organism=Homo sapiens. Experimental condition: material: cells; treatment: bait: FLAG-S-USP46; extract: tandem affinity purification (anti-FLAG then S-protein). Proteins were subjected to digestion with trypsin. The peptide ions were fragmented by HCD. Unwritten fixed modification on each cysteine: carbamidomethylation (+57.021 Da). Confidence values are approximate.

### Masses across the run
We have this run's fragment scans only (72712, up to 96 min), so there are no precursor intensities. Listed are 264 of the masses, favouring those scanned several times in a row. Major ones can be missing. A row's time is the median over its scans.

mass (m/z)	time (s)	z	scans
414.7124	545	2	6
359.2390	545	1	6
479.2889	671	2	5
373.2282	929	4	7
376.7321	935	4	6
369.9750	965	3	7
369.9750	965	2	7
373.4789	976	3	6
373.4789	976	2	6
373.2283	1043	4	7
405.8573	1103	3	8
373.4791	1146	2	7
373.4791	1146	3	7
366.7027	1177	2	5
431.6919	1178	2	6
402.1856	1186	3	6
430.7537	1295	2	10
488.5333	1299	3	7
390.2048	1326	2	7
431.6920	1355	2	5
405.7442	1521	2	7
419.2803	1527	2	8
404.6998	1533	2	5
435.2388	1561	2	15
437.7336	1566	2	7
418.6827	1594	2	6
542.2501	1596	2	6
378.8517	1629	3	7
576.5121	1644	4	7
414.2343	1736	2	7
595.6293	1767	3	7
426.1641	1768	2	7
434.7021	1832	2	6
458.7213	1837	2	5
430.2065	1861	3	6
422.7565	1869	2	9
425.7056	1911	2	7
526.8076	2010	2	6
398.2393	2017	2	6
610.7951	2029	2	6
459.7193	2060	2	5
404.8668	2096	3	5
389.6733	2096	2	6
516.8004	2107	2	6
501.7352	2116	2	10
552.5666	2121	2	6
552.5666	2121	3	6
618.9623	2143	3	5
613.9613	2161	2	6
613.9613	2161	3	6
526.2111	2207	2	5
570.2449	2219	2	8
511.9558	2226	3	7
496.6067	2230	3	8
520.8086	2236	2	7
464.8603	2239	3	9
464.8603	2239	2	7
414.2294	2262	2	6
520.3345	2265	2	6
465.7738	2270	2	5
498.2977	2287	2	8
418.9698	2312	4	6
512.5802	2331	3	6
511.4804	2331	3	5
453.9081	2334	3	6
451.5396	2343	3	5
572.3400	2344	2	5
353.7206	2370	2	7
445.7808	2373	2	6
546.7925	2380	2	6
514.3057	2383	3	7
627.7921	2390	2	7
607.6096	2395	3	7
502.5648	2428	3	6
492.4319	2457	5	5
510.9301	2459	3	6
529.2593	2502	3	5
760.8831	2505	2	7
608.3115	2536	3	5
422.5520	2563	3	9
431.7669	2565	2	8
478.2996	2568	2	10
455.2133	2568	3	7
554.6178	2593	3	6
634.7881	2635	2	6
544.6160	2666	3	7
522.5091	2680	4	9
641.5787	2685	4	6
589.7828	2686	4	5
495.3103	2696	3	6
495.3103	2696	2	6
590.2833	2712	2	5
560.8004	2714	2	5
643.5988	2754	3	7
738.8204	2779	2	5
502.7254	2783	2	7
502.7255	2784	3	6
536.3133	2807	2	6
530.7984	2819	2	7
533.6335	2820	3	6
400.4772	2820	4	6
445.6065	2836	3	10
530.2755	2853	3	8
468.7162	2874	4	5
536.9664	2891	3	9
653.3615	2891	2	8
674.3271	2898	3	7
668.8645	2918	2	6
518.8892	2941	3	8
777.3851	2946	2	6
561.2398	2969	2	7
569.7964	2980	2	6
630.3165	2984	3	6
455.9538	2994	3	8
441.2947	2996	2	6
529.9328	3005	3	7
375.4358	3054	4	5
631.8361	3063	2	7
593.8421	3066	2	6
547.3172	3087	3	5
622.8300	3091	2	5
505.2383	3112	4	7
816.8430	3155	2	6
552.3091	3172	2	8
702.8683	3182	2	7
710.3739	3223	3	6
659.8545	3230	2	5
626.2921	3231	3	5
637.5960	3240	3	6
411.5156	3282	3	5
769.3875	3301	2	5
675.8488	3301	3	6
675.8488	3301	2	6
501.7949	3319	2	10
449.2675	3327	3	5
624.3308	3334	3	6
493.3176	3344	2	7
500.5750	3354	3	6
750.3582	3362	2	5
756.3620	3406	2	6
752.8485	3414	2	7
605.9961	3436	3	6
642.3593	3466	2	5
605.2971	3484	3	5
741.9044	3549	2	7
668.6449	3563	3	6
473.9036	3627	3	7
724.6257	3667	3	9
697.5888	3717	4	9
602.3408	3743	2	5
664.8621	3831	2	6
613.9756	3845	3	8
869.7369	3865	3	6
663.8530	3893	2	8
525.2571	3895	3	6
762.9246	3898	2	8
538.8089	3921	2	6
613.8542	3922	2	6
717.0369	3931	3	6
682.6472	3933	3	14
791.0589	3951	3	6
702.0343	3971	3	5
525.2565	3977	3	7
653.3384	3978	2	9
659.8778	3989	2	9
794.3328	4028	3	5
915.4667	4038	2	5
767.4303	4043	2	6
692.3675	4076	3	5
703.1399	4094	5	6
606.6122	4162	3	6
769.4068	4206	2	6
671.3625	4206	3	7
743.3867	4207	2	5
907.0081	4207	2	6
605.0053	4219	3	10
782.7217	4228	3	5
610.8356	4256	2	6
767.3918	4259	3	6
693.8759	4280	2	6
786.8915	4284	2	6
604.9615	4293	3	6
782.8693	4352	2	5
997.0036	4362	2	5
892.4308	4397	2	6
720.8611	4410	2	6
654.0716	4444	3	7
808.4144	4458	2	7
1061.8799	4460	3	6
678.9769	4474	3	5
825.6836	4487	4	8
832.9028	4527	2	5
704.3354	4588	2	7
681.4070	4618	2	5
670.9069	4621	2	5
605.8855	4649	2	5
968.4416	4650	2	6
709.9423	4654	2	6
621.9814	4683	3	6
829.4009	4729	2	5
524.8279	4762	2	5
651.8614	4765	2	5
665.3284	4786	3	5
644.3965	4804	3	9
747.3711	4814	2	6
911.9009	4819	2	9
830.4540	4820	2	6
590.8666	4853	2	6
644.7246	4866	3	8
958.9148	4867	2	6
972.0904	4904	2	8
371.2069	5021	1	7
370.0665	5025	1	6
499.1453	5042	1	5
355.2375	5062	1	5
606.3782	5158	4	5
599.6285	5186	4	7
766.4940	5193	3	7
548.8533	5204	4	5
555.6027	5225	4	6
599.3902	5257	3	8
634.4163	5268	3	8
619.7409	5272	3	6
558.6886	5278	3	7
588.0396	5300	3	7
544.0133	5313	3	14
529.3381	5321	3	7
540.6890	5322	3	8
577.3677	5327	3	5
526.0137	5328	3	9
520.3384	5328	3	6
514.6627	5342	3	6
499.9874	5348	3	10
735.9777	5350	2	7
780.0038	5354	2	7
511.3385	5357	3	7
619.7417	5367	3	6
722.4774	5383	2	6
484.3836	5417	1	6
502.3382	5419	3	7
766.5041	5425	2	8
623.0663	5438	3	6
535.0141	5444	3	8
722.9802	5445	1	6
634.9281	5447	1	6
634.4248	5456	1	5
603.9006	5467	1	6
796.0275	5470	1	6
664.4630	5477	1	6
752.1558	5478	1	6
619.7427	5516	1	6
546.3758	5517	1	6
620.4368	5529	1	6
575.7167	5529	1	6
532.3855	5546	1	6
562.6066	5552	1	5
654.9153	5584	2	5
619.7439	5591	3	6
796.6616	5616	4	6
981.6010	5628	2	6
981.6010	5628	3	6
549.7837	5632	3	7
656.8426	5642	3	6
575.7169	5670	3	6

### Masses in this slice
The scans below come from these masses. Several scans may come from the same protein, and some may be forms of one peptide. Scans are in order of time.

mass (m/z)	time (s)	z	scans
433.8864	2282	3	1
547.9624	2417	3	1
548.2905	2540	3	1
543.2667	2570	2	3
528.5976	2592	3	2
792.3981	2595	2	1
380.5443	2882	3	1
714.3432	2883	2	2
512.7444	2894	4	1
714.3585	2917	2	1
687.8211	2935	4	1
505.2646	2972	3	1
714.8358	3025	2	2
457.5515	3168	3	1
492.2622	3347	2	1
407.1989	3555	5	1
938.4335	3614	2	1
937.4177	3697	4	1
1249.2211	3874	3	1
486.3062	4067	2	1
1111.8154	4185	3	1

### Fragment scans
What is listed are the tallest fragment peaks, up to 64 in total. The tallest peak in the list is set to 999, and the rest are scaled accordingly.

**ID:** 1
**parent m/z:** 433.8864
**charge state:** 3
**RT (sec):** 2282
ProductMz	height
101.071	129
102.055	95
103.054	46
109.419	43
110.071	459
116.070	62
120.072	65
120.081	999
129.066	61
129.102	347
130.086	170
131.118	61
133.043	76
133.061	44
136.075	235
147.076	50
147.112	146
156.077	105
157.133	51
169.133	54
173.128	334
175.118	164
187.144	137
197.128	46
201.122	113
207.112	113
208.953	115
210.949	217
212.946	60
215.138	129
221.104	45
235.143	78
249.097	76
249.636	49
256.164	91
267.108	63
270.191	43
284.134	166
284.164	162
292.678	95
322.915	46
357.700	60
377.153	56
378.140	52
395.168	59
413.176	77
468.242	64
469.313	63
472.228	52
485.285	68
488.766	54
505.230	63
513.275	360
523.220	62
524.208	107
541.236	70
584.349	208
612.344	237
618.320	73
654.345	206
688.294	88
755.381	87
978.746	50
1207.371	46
Candidate sequences: {"LRENVFQEHQ": "high"}
Source protein: Src substrate cortactin (CTTN, Q14247)
Peak identities: 120.08 -> Imm-F | 110.07 -> Imm-H | 513.28 -> b4 | 612.34 -> b5 | 584.35 -> a5 | 284.13 -> y2 | 101.07 -> Imm-Q | 524.21 -> y4-NH3 | 102.06 -> Imm-E | 413.18 -> y3 | 541.24 -> y4 | 267.11 -> y2-NH3 | 523.22 -> y4-H2O | 129.07 -> y1-H2O | 395.17 -> y3-H2O | 147.08 -> y1 | 270.19 -> b2

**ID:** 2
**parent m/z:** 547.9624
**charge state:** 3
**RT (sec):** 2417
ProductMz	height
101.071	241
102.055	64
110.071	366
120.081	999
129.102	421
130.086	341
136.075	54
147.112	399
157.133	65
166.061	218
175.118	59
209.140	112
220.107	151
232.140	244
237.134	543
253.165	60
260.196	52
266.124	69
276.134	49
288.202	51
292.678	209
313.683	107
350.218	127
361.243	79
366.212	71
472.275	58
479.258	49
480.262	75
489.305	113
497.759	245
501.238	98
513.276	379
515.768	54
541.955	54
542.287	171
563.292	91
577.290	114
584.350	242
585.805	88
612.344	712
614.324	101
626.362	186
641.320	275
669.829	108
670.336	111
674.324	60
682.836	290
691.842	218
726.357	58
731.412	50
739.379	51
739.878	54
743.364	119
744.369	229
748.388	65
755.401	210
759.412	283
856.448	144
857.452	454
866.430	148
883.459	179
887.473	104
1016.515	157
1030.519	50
Against scan 1, this peptide measures about 342.23 Da heavier. Shared peaks include scan 1's b4 and b5. Moved by the same mass: scan 1's y1 to 489.31 (y4 here), y2 to 626.36 (y5 here), y3 to 755.40 (y6 here), y4 to 883.46 (y7 here).
Candidate sequences: {"LRENVFQEHQTLK": "high"}
Source protein: Src substrate cortactin (CTTN, Q14247)
Peak identities: 120.08 -> Imm-F | 612.34 -> b5 | 129.10 -> y1-H2O | 147.11 -> y1 | 513.28 -> b4 | 110.07 -> Imm-H | 130.09 -> y1-NH3 | 682.84 -> b11-H2O²⁺ | 759.41 -> b6 | 641.32 -> b10²⁺ | 584.35 -> a5 | 101.07 -> Imm-Q | 691.84 -> b11²⁺ | 755.40 -> y6 | 626.36 -> y5 | 883.46 -> y7 | 542.29 -> parent-NH3³⁺ | 1016.52 -> b8 | 866.43 -> y7-NH3 | 577.29 -> b9²⁺ | 489.31 -> y4 | 313.68 -> y5²⁺ | 887.47 -> b7 | 361.24 -> y3 | 266.12 -> internal-HQ | 748.39 -> b12²⁺ | 102.06 -> Imm-E | 253.17 -> b2-NH3 | 472.28 -> y4-NH3 | 739.88 -> b12-NH3²⁺ | 541.96 -> parent-H2O³⁺ | 515.77 -> y8²⁺ | 260.20 -> y2 | 739.38 -> b12-H2O²⁺ | 1030.52 -> y8 | 276.13 -> internal-FQ
Likely also present: VHIEIGPDGR, charge 2, m/z 546.79; its peaks: 175.12 -> y1 | 232.14 -> y2 | 237.13 -> b2 | 350.22 -> b3 | 479.26 -> b4 | 501.24 -> y5 | 614.32 -> y6 | 743.36 -> y7 | 856.45 -> y8

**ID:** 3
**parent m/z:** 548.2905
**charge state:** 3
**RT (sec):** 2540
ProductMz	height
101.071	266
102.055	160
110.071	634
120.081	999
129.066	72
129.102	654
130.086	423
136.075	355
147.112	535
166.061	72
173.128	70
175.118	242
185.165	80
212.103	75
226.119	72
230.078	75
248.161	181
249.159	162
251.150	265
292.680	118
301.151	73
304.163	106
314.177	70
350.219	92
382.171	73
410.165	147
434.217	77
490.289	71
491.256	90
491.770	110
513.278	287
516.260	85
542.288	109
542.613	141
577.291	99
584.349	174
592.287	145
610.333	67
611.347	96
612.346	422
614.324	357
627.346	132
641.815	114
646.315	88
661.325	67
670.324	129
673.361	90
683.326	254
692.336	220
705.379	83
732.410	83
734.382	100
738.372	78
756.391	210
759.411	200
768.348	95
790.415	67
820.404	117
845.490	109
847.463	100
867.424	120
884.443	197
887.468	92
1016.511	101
Relative to scan 2, this peptide measures about 0.98 Da heavier. The peaks in common include scan 2's b4, b5, b6, b7, b8, b9²⁺ and y1. Moved by the same mass, divided by the ion's charge: scan 2's b10²⁺ to 641.82, b11²⁺ to 692.34, y4 to 490.29, y5 to 627.35, y5²⁺ to 314.18.
Candidate sequences: {"LRENVFQEHQ(+0.98)TLK": "high"}
Source protein: Src substrate cortactin (CTTN, Q14247)
Peak identities: 120.08 -> Imm-F | 129.10 -> y1-H2O | 110.07 -> Imm-H | 147.11 -> y1 | 130.09 -> y1-NH3 | 612.35 -> b5 | 513.28 -> b4 | 101.07 -> Imm-Q | 683.33 -> b11-H2O²⁺ | 692.34 -> b11²⁺ | 756.39 -> y6 | 759.41 -> b6 | 884.44 -> y7 | 584.35 -> a5 | 102.06 -> Imm-E | 542.61 -> parent-NH3³⁺ | 627.35 -> y5 | 867.42 -> y7-NH3 | 641.82 -> b10²⁺ | 542.29 -> parent-H2O³⁺ | 1016.51 -> b8 | 577.29 -> b9²⁺ | 887.47 -> b7 | 516.26 -> y8²⁺ | 738.37 -> y6-H2O | 434.22 -> y7-NH3²⁺ | 490.29 -> y4 | 314.18 -> y5²⁺

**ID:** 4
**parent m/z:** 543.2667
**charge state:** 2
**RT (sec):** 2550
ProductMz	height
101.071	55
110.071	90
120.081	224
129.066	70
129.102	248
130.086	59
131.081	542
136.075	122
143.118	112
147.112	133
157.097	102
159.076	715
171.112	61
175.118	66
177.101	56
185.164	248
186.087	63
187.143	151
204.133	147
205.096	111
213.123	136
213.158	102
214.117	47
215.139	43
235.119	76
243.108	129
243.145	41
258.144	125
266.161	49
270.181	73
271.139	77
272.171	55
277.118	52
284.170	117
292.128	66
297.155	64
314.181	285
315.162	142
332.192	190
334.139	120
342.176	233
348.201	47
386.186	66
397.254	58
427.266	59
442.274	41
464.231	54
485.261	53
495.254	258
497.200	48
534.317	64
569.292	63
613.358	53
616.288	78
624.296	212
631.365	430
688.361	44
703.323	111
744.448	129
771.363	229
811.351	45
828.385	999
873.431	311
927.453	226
Candidate sequences: {"SAVGFEYQGK": "high"}
Source protein: Src substrate cortactin (CTTN, Q14247)
Peak identities: 828.39 -> y7 | 159.08 -> b2 | 131.08 -> a2 | 314.18 -> y3-H2O | 495.25 -> y4 | 129.10 -> y1-H2O | 771.36 -> y6 | 927.45 -> y8 | 120.08 -> Imm-F | 624.30 -> y5 | 332.19 -> y3 | 204.13 -> y2 | 315.16 -> b4 | 147.11 -> y1 | 258.14 -> b3 | 136.08 -> Imm-Y | 334.14 -> internal-GFE | 143.12 -> internal-AV-CO | 205.10 -> internal-GF | 157.10 -> internal-VG | 292.13 -> internal-YQ | 386.19 -> y6²⁺ | 297.16 -> b4-H2O | 186.09 -> internal-QG | 171.11 -> internal-AV | 130.09 -> y1-NH3 | 177.10 -> internal-GF-CO | 101.07 -> Imm-Q | 464.23 -> y8²⁺ | 277.12 -> internal-FE | 497.20 -> internal-GFEY | 811.35 -> y7-NH3
Likely also present: VLGISPDEQK, charge 2, m/z 543.30; its peaks: 213.16 -> b2 | 270.18 -> b3 | 616.29 -> y5 | 703.32 -> y6 | 873.43 -> y8

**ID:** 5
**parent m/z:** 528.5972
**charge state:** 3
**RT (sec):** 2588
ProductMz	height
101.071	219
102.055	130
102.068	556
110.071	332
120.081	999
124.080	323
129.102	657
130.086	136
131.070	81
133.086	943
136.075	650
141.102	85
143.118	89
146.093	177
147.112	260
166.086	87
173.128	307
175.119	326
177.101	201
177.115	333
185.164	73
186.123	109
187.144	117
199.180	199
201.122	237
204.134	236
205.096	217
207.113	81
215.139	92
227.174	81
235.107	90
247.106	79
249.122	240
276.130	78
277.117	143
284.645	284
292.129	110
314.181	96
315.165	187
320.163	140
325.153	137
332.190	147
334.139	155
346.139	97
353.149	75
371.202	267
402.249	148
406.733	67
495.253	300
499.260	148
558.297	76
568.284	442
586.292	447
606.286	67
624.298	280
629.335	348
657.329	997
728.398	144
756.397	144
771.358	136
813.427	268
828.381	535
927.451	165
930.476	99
Relative to scan 4, the neutral mass is about 498.25 Da heavier. Shared peaks include scan 4's y1, y2, y3, y4, y5, y6, y7 and y8. Moved by the same mass: that scan's b2 to 657.33 (b6 here), b3 to 756.40 (b7 here), b4 to 813.43 (b8 here).
Candidate sequences: {"RVDQSAVGFEYQGK": "high"}
Source protein: Src substrate cortactin (CTTN, Q14247)
Peak identities: 120.08 -> b2-NH3²⁺ | 657.33 -> b6 | 129.10 -> y1-H2O | 136.08 -> Imm-Y | 828.38 -> y7 | 586.29 -> b5 | 568.28 -> b5-H2O | 629.34 -> a6 | 495.25 -> y4 | 284.65 -> b5-H2O²⁺ | 624.30 -> y5 | 813.43 -> b8 | 371.20 -> b3 | 147.11 -> y1 | 249.12 -> internal-FE-CO | 204.13 -> y2 | 101.07 -> Imm-Q | 205.10 -> internal-GF | 177.10 -> b3-H2O²⁺ | 315.17 -> y3-NH3 | 927.45 -> y8 | 334.14 -> internal-GFE | 499.26 -> b4 | 332.19 -> y3 | 728.40 -> a7 | 756.40 -> b7 | 277.12 -> internal-FE | 320.16 -> b6-H2O²⁺ | 130.09 -> y1-NH3 | 771.36 -> y6 | 102.06 -> Imm-E | 292.13 -> internal-YQ | 186.12 -> y2-H2O | 314.18 -> y3-H2O | 558.30 -> a5 | 606.29 -> y5-H2O

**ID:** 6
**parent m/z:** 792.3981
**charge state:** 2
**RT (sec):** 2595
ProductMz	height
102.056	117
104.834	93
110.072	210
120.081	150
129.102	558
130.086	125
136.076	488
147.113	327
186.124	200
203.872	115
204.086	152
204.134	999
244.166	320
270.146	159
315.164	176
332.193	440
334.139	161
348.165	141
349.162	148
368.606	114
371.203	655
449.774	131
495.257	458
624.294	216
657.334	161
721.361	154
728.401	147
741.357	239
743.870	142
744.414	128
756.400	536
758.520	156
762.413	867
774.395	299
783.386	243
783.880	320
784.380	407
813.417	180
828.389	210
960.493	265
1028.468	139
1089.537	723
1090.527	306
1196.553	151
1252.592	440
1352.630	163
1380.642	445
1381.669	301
The same neutral mass as scan 5, at another charge and at about the same time. The peaks in common include scan 5's b7, b8, y1, y2, y3, y4, y5 and y7.
Candidate sequences: {"RVDQSAVGFEYQGK": "high"}
Source protein: Src substrate cortactin (CTTN, Q14247)
Peak identities: 204.13 -> y2 | 1089.54 -> b10 | 371.20 -> b3 | 129.10 -> y1-H2O | 756.40 -> b7 | 136.08 -> Imm-Y | 495.26 -> y4 | 1380.64 -> b12 | 1252.59 -> b11 | 332.19 -> y3 | 784.38 -> parent-NH3²⁺ M+1 | 147.11 -> y1 | 783.88 -> parent-NH3²⁺ | 960.49 -> b9 | 783.39 -> parent-H2O²⁺ | 624.29 -> y5 | 828.39 -> y7 | 186.12 -> y2-H2O | 813.42 -> b8 | 315.16 -> y3-NH3 | 334.14 -> internal-GFE | 657.33 -> b6 | 1196.55 -> y11-NH3 | 120.08 -> Imm-F | 728.40 -> a7 | 130.09 -> y1-NH3 | 102.06 -> Imm-E

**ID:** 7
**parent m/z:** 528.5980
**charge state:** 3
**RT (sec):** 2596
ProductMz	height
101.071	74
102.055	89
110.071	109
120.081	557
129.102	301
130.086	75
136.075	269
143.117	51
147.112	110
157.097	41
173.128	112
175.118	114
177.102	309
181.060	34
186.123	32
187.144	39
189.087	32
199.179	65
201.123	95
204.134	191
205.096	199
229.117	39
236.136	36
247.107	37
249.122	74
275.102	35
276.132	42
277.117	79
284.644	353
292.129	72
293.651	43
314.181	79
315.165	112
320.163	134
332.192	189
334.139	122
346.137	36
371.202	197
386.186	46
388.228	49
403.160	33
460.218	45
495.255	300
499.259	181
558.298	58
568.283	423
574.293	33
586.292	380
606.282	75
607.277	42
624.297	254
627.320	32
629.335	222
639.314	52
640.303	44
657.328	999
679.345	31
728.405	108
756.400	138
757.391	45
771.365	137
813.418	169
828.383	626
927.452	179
The same precursor as scan 5 and at about the same time. The peaks in common include scan 5's y1, y2, y3, y4, y5, y6, y7 and y8.
Candidate sequences: {"RVDQSAVGFEYQGK": "high"}
Source protein: Src substrate cortactin (CTTN, Q14247)
Peak identities: 657.33 -> b6 | 828.38 -> y7 | 120.08 -> b2-NH3²⁺ | 568.28 -> b5-H2O | 586.29 -> b5 | 284.64 -> b5-H2O²⁺ | 177.10 -> b3-H2O²⁺ | 129.10 -> y1-H2O | 495.26 -> y4 | 136.08 -> Imm-Y | 624.30 -> y5 | 629.34 -> a6 | 205.10 -> internal-GF | 371.20 -> b3 | 204.13 -> y2 | 332.19 -> y3 | 499.26 -> b4 | 927.45 -> y8 | 813.42 -> b8 | 756.40 -> b7 | 771.37 -> y6 | 320.16 -> b6-H2O²⁺ | 334.14 -> internal-GFE | 315.17 -> y3-NH3 | 147.11 -> y1 | 728.41 -> a7 | 102.06 -> Imm-E | 314.18 -> y3-H2O | 277.12 -> internal-FE | 130.09 -> y1-NH3 | 606.28 -> y5-H2O | 101.07 -> Imm-Q | 249.12 -> internal-FE-CO | 292.13 -> internal-YQ | 558.30 -> a5 | 639.31 -> b6-H2O | 386.19 -> y6²⁺ | 640.30 -> b6-NH3 | 293.65 -> b5²⁺ | 157.10 -> internal-VG | 186.12 -> y2-H2O

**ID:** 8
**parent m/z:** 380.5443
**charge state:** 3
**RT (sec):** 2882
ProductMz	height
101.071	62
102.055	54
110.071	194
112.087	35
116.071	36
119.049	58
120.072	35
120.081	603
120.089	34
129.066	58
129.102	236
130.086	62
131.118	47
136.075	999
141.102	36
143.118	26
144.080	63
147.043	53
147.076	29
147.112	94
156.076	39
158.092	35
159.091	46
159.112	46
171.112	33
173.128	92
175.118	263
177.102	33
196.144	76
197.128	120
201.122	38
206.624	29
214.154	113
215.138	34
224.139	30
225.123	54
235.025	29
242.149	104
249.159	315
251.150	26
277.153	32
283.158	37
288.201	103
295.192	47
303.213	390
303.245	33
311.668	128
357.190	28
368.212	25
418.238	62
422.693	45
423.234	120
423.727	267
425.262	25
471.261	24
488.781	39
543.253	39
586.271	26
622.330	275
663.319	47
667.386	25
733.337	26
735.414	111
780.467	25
Candidate sequences: {"YIQIGFDKR": "high"}
Source protein: Unconventional myosin-Vb (MYO5B, Q9ULV0)
Peak identities: 136.08 -> Imm-Y | 120.08 -> Imm-F | 303.21 -> y2 | 249.16 -> a2 | 622.33 -> y5 | 423.73 -> y7-NH3²⁺ | 175.12 -> y1 | 311.67 -> y5²⁺ | 423.23 -> y7-H2O²⁺ | 214.15 -> internal-IQ-CO | 735.41 -> y6 | 242.15 -> internal-IQ | 418.24 -> y3 | 101.07 -> Imm-Q | 488.78 -> y8²⁺ | 283.16 -> y4²⁺ | 158.09 -> y1-NH3 | 112.09 -> Imm-R-NH3 | 171.11 -> internal-IG | 277.15 -> b2 | 143.12 -> internal-IG-CO | 368.21 -> y6²⁺

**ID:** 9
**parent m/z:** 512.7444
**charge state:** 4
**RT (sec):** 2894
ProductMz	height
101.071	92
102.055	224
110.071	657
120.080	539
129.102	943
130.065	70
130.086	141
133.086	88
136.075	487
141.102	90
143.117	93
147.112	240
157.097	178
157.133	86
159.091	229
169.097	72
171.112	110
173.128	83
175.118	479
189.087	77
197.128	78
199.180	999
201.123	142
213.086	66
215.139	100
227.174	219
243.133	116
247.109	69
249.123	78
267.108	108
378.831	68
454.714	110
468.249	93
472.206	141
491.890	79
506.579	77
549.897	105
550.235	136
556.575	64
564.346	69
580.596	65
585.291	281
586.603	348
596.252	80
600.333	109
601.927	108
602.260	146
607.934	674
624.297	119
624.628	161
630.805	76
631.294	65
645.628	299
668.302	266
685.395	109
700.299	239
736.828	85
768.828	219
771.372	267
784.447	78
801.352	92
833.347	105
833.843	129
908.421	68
Candidate sequences: {"LLGVEHSQM(+15.99)EHWLCHR": "high"}
Source protein: Unconventional myosin-Vb (MYO5B, Q9ULV0)
Peak identities: 199.18 -> a2 | 129.10 -> internal-GV-CO | 607.93 -> y14³⁺ | 110.07 -> Imm-H | 175.12 -> y1 | 645.63 -> y15³⁺ | 585.29 -> y4 | 771.37 -> y5 | 668.30 -> y10-CH4SO²⁺ | 700.30 -> y10²⁺ | 159.09 -> Imm-W | 102.06 -> Imm-E | 768.83 -> y11²⁺ | 227.17 -> b2 | 157.10 -> internal-GV | 472.21 -> y3 | 833.84 -> y12²⁺ M+1 | 171.11 -> internal-LG | 454.71 -> y6²⁺ | 267.11 -> internal-EH | 833.35 -> y12²⁺ | 143.12 -> internal-LG-CO | 801.35 -> y12-CH4SO²⁺ | 101.07 -> Imm-Q | 736.83 -> y11-CH4SO²⁺ | 908.42 -> y6

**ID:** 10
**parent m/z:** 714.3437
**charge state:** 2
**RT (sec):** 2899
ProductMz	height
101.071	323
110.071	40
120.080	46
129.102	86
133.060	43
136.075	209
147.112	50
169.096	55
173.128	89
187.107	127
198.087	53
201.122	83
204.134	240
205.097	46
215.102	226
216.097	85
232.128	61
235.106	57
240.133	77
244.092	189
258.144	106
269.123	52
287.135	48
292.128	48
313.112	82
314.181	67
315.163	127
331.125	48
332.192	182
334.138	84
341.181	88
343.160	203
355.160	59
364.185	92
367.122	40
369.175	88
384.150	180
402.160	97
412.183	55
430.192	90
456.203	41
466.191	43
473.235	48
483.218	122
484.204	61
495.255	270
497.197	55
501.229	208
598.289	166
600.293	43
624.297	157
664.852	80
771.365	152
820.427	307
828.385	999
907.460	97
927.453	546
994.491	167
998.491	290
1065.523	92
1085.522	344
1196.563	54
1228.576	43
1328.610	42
Compared with scan 5, this peptide measures about 156.10 Da lighter. The peaks in common include that scan's y1, y2, y3, y4, y5, y6, y7 and y8. Shifted by that mass: scan 5's b3 to 215.10 (b2 here), b4 to 343.16 (b3 here), b5 to 430.19 (b4 here), b6 to 501.23 (b5 here), b7 to 600.29 (b6 here).
Candidate sequences: {"VDQSAVGFEYQGK": "high"}
Source protein: Src substrate cortactin (CTTN, Q14247)
Peak identities: 828.39 -> y7 | 927.45 -> y8 | 1085.52 -> y10 | 101.07 -> Imm-Q | 998.49 -> y9 | 495.26 -> y4 | 204.13 -> y2 | 215.10 -> b2 | 136.08 -> Imm-Y | 501.23 -> b5 | 343.16 -> b3 | 244.09 -> internal-DQ | 332.19 -> y3 | 598.29 -> y11-H2O²⁺ | 624.30 -> y5 | 771.37 -> y6 | 315.16 -> a3 | 187.11 -> a2 | 483.22 -> b5-H2O | 258.14 -> internal-SAV | 402.16 -> internal-DQSA | 430.19 -> b4 | 129.10 -> y1-H2O | 216.10 -> internal-QS | 334.14 -> internal-GFE | 313.11 -> internal-DQS-H2O | 240.13 -> internal-SAV-H2O | 314.18 -> y3-H2O | 484.20 -> b5-NH3 | 412.18 -> b4-H2O | 1196.56 -> y11-NH3 | 198.09 -> internal-QS-H2O | 269.12 -> internal-QSA-H2O | 147.11 -> y1 | 331.13 -> internal-DQS | 287.14 -> internal-QSA | 292.13 -> internal-YQ | 473.24 -> a5 | 120.08 -> Imm-F | 205.10 -> internal-GF | 600.29 -> b6 | 1328.61 -> y12

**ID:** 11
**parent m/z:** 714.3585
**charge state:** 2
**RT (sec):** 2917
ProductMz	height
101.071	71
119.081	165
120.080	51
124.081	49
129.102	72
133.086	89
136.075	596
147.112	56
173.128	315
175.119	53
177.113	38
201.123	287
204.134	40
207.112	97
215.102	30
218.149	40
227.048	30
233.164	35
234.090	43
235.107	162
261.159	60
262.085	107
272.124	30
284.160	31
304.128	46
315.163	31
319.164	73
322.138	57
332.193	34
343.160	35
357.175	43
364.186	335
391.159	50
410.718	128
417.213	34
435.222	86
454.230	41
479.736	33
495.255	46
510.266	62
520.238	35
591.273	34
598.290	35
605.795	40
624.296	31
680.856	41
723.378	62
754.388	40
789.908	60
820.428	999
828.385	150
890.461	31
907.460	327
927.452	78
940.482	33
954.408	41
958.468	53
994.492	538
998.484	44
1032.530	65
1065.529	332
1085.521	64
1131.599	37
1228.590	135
Compared with scan 4, the neutral mass is about 342.18 Da heavier. Shared peaks include scan 4's y1, y2, y3, y4, y5, y7 and y8.
Candidate sequences: {"VDKSAVGFEYQGK": "high"}
Source protein: Src substrate cortactin (CTTN, Q14247)
Peak identities: 136.08 -> Imm-Y | 828.39 -> y7 | 927.45 -> y8 | 129.10 -> y1-H2O | 101.07 -> Imm-Q | 1085.52 -> y10 | 147.11 -> y1 | 120.08 -> Imm-F | 495.26 -> y4 | 998.48 -> y9 | 204.13 -> y2 | 332.19 -> y3 | 315.16 -> y3-NH3 | 624.30 -> y5 | 215.10 -> b2

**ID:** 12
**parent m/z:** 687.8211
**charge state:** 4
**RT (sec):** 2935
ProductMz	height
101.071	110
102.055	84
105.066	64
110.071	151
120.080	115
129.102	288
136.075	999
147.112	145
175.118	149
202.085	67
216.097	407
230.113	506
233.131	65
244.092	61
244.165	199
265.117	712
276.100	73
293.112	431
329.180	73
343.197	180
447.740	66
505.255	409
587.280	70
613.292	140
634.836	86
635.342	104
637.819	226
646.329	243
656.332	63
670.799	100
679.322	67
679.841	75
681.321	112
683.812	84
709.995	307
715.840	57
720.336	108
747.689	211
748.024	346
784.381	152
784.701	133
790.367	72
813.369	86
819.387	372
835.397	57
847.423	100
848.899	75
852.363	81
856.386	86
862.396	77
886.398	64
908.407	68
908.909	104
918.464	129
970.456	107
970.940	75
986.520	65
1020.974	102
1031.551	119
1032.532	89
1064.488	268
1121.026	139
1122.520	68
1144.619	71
Candidate sequences: {"YESQLSTNEEKVDTDDRTEGYLR": "high"}
Source protein: Zinc transporter ZIP6 (SLC39A6, Q13433)
Peak identities: 136.08 -> Imm-Y | 265.12 -> a2 | 293.11 -> b2 | 505.26 -> y8²⁺ | 216.10 -> internal-SQ | 819.39 -> y21³⁺ | 748.02 -> y19³⁺ M+1 | 710.00 -> y18³⁺ | 1064.49 -> y18²⁺ | 747.69 -> y19³⁺ | 784.38 -> y13²⁺ | 175.12 -> y1 | 613.29 -> y10²⁺ | 1121.03 -> y19²⁺ | 101.07 -> Imm-Q | 720.34 -> y12²⁺ | 970.46 -> y16²⁺ | 1020.97 -> y17²⁺ | 670.80 -> y11²⁺ | 102.06 -> Imm-E | 862.40 -> y22³⁺ | 848.90 -> y14²⁺ | 329.18 -> internal-SQL | 790.37 -> y20³⁺ | 447.74 -> y7²⁺ | 244.09 -> internal-NE
Likely also present: TQILAASYELHK, charge 2, m/z 687.38; its peaks: 147.11 -> y1 | 230.11 -> b2 | 343.20 -> b3 | 847.42 -> y7 | 918.46 -> y8 | 1031.55 -> y9

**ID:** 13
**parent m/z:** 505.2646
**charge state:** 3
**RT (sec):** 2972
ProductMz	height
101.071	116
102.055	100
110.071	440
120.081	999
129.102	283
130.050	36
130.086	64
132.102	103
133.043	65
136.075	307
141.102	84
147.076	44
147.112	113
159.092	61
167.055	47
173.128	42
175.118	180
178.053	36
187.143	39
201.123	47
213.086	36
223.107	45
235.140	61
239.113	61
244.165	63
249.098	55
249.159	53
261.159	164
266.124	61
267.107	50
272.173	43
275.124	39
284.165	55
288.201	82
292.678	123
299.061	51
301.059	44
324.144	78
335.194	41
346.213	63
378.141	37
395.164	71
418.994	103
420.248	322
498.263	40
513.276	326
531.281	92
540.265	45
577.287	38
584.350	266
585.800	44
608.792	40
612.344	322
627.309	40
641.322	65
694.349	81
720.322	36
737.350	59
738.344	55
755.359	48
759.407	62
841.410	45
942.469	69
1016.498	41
Against scan 2, this peptide measures about 128.09 Da lighter. Shared peaks include that scan's b4, b5, b6, b8, b9²⁺ and b10²⁺. Moved by the same mass: that scan's y2 to 132.10 (y1 here), y5 to 498.26 (y4 here), y6 to 627.31 (y5 here), y7 to 755.36 (y6 here).
Candidate sequences: {"LRENVFQEHQTL": "high"}
Source protein: Src substrate cortactin (CTTN, Q14247)
Peak identities: 120.08 -> Imm-F | 110.07 -> Imm-H | 513.28 -> b4 | 612.34 -> b5 | 584.35 -> a5 | 101.07 -> Imm-Q | 132.10 -> y1 | 102.06 -> Imm-E | 395.16 -> internal-QEH | 641.32 -> b10²⁺ | 759.41 -> b6 | 737.35 -> y6-H2O | 738.34 -> y6-NH3 | 755.36 -> y6 | 1016.50 -> b8 | 627.31 -> y5 | 498.26 -> y4 | 577.29 -> b9²⁺

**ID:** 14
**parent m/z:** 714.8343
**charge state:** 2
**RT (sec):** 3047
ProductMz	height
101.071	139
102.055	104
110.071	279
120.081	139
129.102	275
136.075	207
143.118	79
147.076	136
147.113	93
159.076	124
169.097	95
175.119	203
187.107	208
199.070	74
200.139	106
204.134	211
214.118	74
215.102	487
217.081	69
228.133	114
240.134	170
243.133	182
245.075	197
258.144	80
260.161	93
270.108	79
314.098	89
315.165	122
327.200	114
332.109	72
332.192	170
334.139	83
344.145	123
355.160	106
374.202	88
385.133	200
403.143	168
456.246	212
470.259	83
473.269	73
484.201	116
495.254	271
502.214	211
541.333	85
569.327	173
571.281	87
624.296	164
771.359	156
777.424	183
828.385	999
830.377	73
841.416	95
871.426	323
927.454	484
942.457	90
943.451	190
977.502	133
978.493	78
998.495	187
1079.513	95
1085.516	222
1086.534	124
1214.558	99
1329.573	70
Relative to scan 10, the neutral mass is about 0.98 Da heavier. The peaks in common include that scan's y3, y4, y5, y6, y7, y8, y9 and y10. Moved by the same mass: that scan's b3 to 344.15, b5 to 502.21.
Candidate sequences: {"VDQ(+0.98)SAVGFEYQGK": "high"}
Source protein: Src substrate cortactin (CTTN, Q14247)
Peak identities: 828.39 -> y7 | 215.10 -> b2 | 927.45 -> y8 | 129.10 -> y1-H2O | 495.25 -> y4 | 1085.52 -> y10 | 502.21 -> b5 | 204.13 -> y2 | 187.11 -> a2 | 136.08 -> Imm-Y | 245.08 -> internal-DQ(+0.98) | 998.50 -> y9 | 332.19 -> y3 | 240.13 -> internal-SAV-H2O | 403.14 -> internal-DQ(+0.98)SA | 624.30 -> y5 | 771.36 -> y6 | 120.08 -> Imm-F | 101.07 -> Imm-Q | 159.08 -> internal-SA | 344.15 -> b3 | 315.17 -> y3-NH3 | 484.20 -> b5-H2O | 228.13 -> internal-AVG | 102.06 -> Imm-E | 1214.56 -> y11 | 147.11 -> y1 | 314.10 -> internal-DQ(+0.98)S-H2O | 334.14 -> internal-GFE | 258.14 -> internal-SAV | 199.07 -> internal-Q(+0.98)S-H2O | 332.11 -> internal-DQ(+0.98)S | 217.08 -> internal-Q(+0.98)S

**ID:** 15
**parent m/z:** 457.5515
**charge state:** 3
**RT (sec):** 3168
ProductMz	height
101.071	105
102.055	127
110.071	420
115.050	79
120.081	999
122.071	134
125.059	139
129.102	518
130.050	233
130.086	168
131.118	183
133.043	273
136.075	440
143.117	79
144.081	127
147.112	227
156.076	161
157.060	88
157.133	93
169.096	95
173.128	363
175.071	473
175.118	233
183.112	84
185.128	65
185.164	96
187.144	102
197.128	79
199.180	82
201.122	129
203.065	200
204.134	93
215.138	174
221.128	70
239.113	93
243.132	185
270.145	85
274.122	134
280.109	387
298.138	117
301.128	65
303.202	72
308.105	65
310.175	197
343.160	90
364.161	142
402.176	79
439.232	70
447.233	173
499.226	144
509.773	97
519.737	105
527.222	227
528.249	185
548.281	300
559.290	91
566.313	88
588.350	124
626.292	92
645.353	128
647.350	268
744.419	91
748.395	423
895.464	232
Candidate sequences: {"DSLCFTVTHYK": "high"}
Source protein: Pleckstrin homology domain-containing family G member 3 (PLEKHG3, A1L390)
Peak identities: 120.08 -> Imm-F | 129.10 -> y1-H2O | 175.07 -> a2 | 136.08 -> Imm-Y | 748.40 -> y6 | 110.07 -> Imm-H | 280.11 -> internal-CF-CO | 173.13 -> internal-SL-CO | 548.28 -> y4 | 133.04 -> Imm-C(cam) | 647.35 -> y5 | 895.46 -> y7 | 147.11 -> y1 | 203.07 -> b2 | 310.18 -> y2 | 528.25 -> y8²⁺ | 447.23 -> y3 | 130.09 -> y1-NH3 | 274.12 -> internal-LC | 201.12 -> internal-SL | 298.14 -> b3-H2O | 519.74 -> y8-NH3²⁺ | 239.11 -> internal-TH | 183.11 -> internal-SL-H2O | 402.18 -> internal-THY | 439.23 -> y7-H2O²⁺ | 308.11 -> internal-CF | 301.13 -> internal-HY

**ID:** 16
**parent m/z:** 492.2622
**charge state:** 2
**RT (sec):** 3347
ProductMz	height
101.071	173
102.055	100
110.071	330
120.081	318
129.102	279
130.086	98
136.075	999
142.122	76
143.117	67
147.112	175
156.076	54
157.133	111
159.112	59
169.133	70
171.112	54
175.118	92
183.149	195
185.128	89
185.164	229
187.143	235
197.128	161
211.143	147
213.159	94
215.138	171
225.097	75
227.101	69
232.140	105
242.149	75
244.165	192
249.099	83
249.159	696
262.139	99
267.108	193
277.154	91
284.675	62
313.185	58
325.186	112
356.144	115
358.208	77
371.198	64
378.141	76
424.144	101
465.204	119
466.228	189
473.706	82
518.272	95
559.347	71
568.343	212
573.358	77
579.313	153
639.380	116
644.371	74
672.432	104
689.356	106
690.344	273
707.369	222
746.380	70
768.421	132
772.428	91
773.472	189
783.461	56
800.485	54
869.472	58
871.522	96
Against scan 8, this peptide measures about 156.10 Da lighter. Recurring here: scan 8's b2. Shifted by that mass: that scan's y2 to 147.11 (y1 here), y3 to 262.14 (y2 here), y5 to 466.23 (y4 here), y6 to 579.31 (y5 here).
Candidate sequences: {"YIQIGFDK": "high"}
Source protein: Unconventional myosin-Vb (MYO5B, Q9ULV0)
Peak identities: 136.08 -> Imm-Y | 249.16 -> a2 | 120.08 -> Imm-F | 129.10 -> y1-H2O | 690.34 -> y6-NH3 | 707.37 -> y6 | 466.23 -> y4 | 147.11 -> y1 | 101.07 -> Imm-Q | 579.31 -> y5 | 689.36 -> y6-H2O | 262.14 -> y2 | 130.09 -> y1-NH3 | 277.15 -> b2
Likely also present: LAQVLAELK, charge 2, m/z 492.81; its peaks: 185.13 -> b2 | 313.19 -> b3 | 573.36 -> y5 | 672.43 -> y6 | 800.49 -> y7 | 871.52 -> y8

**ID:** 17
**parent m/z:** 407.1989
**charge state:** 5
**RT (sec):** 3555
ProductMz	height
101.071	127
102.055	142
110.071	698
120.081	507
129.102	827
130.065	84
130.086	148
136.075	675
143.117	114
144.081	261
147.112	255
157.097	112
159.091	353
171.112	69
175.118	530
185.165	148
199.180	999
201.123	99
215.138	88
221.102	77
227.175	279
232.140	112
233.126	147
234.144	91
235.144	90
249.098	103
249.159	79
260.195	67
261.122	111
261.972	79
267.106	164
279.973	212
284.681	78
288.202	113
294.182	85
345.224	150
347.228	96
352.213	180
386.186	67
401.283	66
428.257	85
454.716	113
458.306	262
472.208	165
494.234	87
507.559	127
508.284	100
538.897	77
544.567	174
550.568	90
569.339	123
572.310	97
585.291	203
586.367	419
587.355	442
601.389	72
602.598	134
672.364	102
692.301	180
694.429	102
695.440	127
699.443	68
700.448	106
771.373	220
Compared with scan 9, this peptide measures about 15.99 Da lighter. Shared peaks include that scan's b2, y1, y3, y4, y5 and y6²⁺. Moved by the same mass, divided by the ion's charge: that scan's y10²⁺ to 692.30, y14³⁺ to 602.60.
Candidate sequences: {"LLGVEHSQMEHWLCHR": "high"}
Source protein: Unconventional myosin-Vb (MYO5B, Q9ULV0)
Peak identities: 199.18 -> a2 | 110.07 -> Imm-H | 175.12 -> y1 | 159.09 -> Imm-W | 227.18 -> b2 | 771.37 -> y5 | 585.29 -> y4 | 692.30 -> y10²⁺ | 472.21 -> y3 | 102.06 -> Imm-E | 602.60 -> y14³⁺ | 101.07 -> Imm-Q | 507.56 -> y11³⁺ | 454.72 -> y6²⁺ | 550.57 -> y12³⁺ | 386.19 -> y5²⁺

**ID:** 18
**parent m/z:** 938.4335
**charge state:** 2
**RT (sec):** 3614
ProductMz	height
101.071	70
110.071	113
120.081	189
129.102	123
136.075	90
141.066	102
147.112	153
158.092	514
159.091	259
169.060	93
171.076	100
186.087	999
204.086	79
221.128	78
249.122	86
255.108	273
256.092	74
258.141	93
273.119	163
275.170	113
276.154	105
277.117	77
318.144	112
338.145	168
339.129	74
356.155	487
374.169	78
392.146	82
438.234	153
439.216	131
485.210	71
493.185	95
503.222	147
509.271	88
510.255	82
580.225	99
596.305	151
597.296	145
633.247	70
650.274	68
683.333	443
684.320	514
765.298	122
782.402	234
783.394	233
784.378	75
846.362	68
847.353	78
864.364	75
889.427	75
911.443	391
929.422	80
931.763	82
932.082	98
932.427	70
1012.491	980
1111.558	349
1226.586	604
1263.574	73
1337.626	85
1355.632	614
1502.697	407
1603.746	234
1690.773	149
Candidate sequences: {"NASTFEDVTQ(+0.98)VSSAYQK": "fairly high", "NASTFEDVTQVSSAYQ(+0.98)K": "very low"}
The fragments leave the site open.
Source protein: Src substrate cortactin (CTTN, Q14247)
Peak identities for the leading candidate: 186.09 -> b2 | 1012.49 -> y9 | 1355.63 -> y12 | 1226.59 -> y11 | 158.09 -> a2 | 356.16 -> b4-H2O | 683.33 -> y6 | 1502.70 -> y13 | 911.44 -> y8 | 1111.56 -> y10 | 255.11 -> b3-H2O | 1603.75 -> y14 | 782.40 -> y7 | 120.08 -> Imm-F | 273.12 -> b3 | 147.11 -> y1 | 438.23 -> y3 | 596.31 -> y5 | 1690.77 -> y15 | 503.22 -> b5-H2O | 129.10 -> y1-H2O | 765.30 -> b7 | 275.17 -> y2 | 169.06 -> b2-NH3 | 258.14 -> y2-NH3 | 136.08 -> Imm-Y | 509.27 -> y4 | 249.12 -> internal-TF | 1337.63 -> y12-H2O | 392.15 -> internal-FED | 929.42 -> parent-H2O²⁺ | 221.13 -> internal-TF-CO | 374.17 -> b4 | 277.12 -> internal-FE | 864.36 -> b8 | 256.09 -> b3-NH3 | 101.07 -> Imm-Q | 633.25 -> b6-NH3 | 846.36 -> b8-H2O | 650.27 -> b6

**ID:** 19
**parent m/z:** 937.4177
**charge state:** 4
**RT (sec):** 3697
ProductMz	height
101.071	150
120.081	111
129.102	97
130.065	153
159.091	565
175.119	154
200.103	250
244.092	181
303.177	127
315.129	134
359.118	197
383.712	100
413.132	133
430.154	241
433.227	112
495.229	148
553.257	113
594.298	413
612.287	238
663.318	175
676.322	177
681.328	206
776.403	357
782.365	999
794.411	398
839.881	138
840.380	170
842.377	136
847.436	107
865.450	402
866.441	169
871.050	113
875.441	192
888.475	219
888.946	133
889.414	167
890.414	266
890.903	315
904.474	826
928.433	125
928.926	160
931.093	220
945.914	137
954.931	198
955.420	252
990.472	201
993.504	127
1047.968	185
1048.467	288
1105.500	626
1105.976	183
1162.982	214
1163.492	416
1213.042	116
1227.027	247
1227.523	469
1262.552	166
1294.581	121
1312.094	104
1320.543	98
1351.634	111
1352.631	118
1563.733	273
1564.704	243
Candidate sequences: {"ASAGHAVSIAQDDAGADDWETDPDFVN(+0.98)DVSEKEQR": "high"}
Source protein: Src substrate cortactin (CTTN, Q14247)
Peak identities: 782.37 -> y13²⁺ | 1105.50 -> y9 | 159.09 -> Imm-W | 1227.52 -> y21²⁺ M+1 | 1163.49 -> y19²⁺ M+1 | 594.30 -> b7 | 865.45 -> b10 | 794.41 -> b9 | 776.40 -> y6 | 1048.47 -> y17²⁺ M+1 | 1563.73 -> y13 | 890.41 -> y15²⁺ | 200.10 -> internal-AQ | 1227.03 -> y21²⁺ | 430.15 -> internal-AQDD | 612.29 -> b13²⁺ | 1162.98 -> y19²⁺ | 681.33 -> b8 | 990.47 -> y8 | 954.93 -> y16²⁺ | 359.12 -> internal-QDD | 875.44 -> y7 | 1047.97 -> y17²⁺ | 244.09 -> internal-QD | 676.32 -> b15²⁺ | 663.32 -> b8-H2O | 840.38 -> y14²⁺ M+1 | 1262.55 -> y22²⁺ | 175.12 -> y1 | 101.07 -> Imm-Q | 495.23 -> b6 | 839.88 -> y14²⁺ | 945.91 -> y16-H2O²⁺ | 315.13 -> internal-AQD | 993.50 -> b11 | 303.18 -> y2 | 1294.58 -> b14 | 1352.63 -> b15 M+1 | 553.26 -> y9²⁺ | 433.23 -> b10²⁺ | 1351.63 -> b15 | 120.08 -> Imm-F | 847.44 -> b10-H2O

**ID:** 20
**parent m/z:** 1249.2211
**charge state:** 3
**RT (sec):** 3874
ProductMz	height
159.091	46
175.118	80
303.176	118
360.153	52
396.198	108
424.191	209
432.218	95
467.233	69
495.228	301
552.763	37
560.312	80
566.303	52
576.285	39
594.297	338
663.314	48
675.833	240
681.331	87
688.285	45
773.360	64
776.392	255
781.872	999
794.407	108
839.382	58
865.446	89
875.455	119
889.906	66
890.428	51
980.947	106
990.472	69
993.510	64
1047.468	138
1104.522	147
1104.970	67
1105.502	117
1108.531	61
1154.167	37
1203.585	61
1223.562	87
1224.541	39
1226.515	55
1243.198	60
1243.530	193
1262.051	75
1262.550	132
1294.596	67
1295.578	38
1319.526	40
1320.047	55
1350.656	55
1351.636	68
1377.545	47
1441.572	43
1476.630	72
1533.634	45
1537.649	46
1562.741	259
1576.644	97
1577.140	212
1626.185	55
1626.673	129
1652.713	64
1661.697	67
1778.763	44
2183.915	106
Compared with scan 19, the neutral mass is about 1.00 Da lighter. The peaks in common include that scan's b11, b14, b15, y1, y2, y6, y7 and y8. Moved by the same mass, divided by the ion's charge: scan 19's y9 to 1104.52, y9²⁺ to 552.76, y13 to 1562.74, y13²⁺ to 781.87, y14²⁺ to 839.38.
Candidate sequences: {"ASAGHAVSIAQDDAGADDWETDPDFVNDVSEKEQR": "high"}
Source protein: Src substrate cortactin (CTTN, Q14247)
Peak identities: 781.87 -> y13²⁺ | 594.30 -> b7 | 495.23 -> b6 | 1562.74 -> y13 | 776.39 -> y6 | 675.83 -> y11²⁺ | 424.19 -> b5 | 1243.53 -> parent-NH3³⁺ | 1104.52 -> y9 | 1047.47 -> y17²⁺ | 1262.55 -> y22²⁺ M+1 | 1626.67 -> y29²⁺ M+1 | 875.46 -> y7 | 303.18 -> y2 | 396.20 -> a5 | 794.41 -> b9 | 2183.92 -> b22 | 432.22 -> y3 | 865.45 -> b10 | 681.33 -> b8 | 1223.56 -> b13 | 560.31 -> y4 | 175.12 -> y1 | 1262.05 -> y22²⁺ | 1476.63 -> y26²⁺ | 467.23 -> a6 | 990.47 -> y8 | 1351.64 -> b15 | 1104.97 -> y18²⁺ | 1294.60 -> b14 | 1661.70 -> y30²⁺ | 889.91 -> y15²⁺ | 993.51 -> b11 | 773.36 -> y13-NH3²⁺ | 1652.71 -> b18 | 1108.53 -> b12 | 1203.59 -> y10 | 1243.20 -> parent-H2O³⁺ | 839.38 -> y14²⁺ | 1226.52 -> y21²⁺ | 1350.66 -> y11 | 1626.19 -> y29²⁺ | 360.15 -> internal-PDF | 566.30 -> a7 | 663.31 -> b8-H2O | 159.09 -> Imm-W | 576.29 -> b7-H2O | 552.76 -> y9²⁺

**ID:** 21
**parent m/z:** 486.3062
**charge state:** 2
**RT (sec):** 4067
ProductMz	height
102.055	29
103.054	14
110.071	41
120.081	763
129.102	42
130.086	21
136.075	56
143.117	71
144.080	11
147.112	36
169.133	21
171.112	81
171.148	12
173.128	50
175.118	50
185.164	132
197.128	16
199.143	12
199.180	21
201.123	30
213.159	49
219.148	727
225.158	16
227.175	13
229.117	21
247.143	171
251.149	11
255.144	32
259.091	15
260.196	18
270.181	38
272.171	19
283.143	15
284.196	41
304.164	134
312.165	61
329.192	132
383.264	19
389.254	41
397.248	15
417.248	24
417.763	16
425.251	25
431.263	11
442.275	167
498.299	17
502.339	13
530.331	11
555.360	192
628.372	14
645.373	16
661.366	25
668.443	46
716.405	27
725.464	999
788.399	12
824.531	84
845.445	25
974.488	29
Candidate sequences: {"FVGLLIGPR": "high"}
Source protein: Splicing factor 1 (SF1, Q15637)
Peak identities: 725.46 -> y7 | 120.08 -> Imm-F | 219.15 -> a2 | 555.36 -> y5 | 247.14 -> b2 | 442.28 -> y4 | 304.16 -> b3 | 329.19 -> y3 | 824.53 -> y8 | 171.11 -> internal-GL | 143.12 -> internal-GL-CO | 312.17 -> y3-NH3 | 175.12 -> y1 | 668.44 -> y6 | 284.20 -> internal-GLL | 389.25 -> a4 | 270.18 -> internal-VGL | 255.14 -> y2-NH3 | 425.25 -> y4-NH3 | 417.25 -> b4 | 199.18 -> internal-LL-CO | 272.17 -> y2 | 383.26 -> internal-VGLL | 227.18 -> internal-LL | 502.34 -> a5 | 530.33 -> b5

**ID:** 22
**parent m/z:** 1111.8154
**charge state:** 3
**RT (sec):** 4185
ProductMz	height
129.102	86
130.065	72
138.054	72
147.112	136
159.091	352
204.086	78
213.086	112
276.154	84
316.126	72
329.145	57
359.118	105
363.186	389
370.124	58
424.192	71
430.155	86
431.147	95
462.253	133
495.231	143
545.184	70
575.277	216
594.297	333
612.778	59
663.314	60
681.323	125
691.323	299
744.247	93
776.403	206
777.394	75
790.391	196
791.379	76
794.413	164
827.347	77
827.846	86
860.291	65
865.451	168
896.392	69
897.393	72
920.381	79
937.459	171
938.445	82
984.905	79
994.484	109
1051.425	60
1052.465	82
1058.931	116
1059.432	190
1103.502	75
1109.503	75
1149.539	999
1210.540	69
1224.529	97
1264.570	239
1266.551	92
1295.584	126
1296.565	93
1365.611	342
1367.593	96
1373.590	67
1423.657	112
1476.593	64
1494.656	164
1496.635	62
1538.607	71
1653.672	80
Compared with scan 19, the neutral mass is about 413.22 Da lighter. Shared peaks include scan 19's b6, b7, b8, b9 and b10. Moved by the same mass: that scan's y6 to 363.19 (y3 here).
Candidate sequences: {"ASAGHAVSIAQ(+0.98)DDAGADDWETDPDFVNDVSEK": "high"}
Source protein: Src substrate cortactin (CTTN, Q14247)
Peak identities: 1149.54 -> y10 | 363.19 -> y3 | 159.09 -> Imm-W | 1365.61 -> y12 | 594.30 -> b7 | 691.32 -> y6 | 1264.57 -> y11 | 575.28 -> y10²⁺ | 776.40 -> b9-H2O | 790.39 -> y7 | 937.46 -> y8 | 865.45 -> b10 | 1494.66 -> y13 | 794.41 -> b9 | 495.23 -> b6 | 147.11 -> y1 | 462.25 -> y4 | 1295.58 -> b14 | 681.32 -> b8 | 1423.66 -> b16 | 213.09 -> internal-DP | 994.48 -> b11 | 359.12 -> internal-DDAG | 1224.53 -> b13 | 827.85 -> b18²⁺ M+1 | 129.10 -> y1-H2O | 276.15 -> y2 | 1653.67 -> b18 | 920.38 -> b19²⁺ | 984.91 -> b20²⁺ | 827.35 -> b18²⁺ | 1109.50 -> b12 | 316.13 -> internal-WE | 424.19 -> b5 | 663.31 -> b8-H2O | 612.78 -> b13²⁺ | 329.15 -> internal-VND

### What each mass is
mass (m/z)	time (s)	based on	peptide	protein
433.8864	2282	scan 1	LRENVFQEHQ	CTTN
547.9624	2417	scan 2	LRENVFQEHQTLK	CTTN
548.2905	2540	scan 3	LRENVFQEHQ(+0.98)TLK	CTTN
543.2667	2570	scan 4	SAVGFEYQGK	CTTN
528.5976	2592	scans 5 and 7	RVDQSAVGFEYQGK	CTTN
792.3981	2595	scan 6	RVDQSAVGFEYQGK	CTTN
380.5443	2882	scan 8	YIQIGFDKR	MYO5B
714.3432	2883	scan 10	VDQSAVGFEYQGK	CTTN
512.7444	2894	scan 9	LLGVEHSQM(+15.99)EHWLCHR	MYO5B
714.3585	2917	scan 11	VDKSAVGFEYQGK	CTTN
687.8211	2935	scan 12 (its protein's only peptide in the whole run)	YESQLSTNEEKVDTDDRTEGYLR	SLC39A6 (rests on one peptide)
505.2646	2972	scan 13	LRENVFQEHQTL	CTTN
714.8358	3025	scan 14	VDQ(+0.98)SAVGFEYQGK	CTTN
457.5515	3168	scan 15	DSLCFTVTHYK	PLEKHG3
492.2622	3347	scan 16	YIQIGFDK	MYO5B
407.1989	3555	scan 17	LLGVEHSQMEHWLCHR	MYO5B
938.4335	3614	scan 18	NASTFEDVTQ(+0.98)VSSAYQK (site uncertain)	CTTN
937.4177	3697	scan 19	ASAGHAVSIAQDDAGADDWETDPDFVN(+0.98)DVSEKEQR	CTTN
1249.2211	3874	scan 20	ASAGHAVSIAQDDAGADDWETDPDFVNDVSEKEQR	CTTN
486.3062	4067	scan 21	FVGLLIGPR	SF1
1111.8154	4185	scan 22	ASAGHAVSIAQ(+0.98)DDAGADDWETDPDFVNDVSEK	CTTN

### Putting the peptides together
- Scans 1, 2, 3, 4, 5, 6, 7, 10, 11, 13, 14, 18, 19, 20 and 22: 10 peptides of Src substrate cortactin (CTTN, Q14247). These scans cover residues 4-38, 58-70, 131-144, 206-218 and 320-336 of its 550 residues.
- Scans 8, 9, 16 and 17: 3 peptides of Unconventional myosin-Vb (MYO5B, Q9ULV0). These scans cover residues 223-231 and 364-379 of its 1848 residues.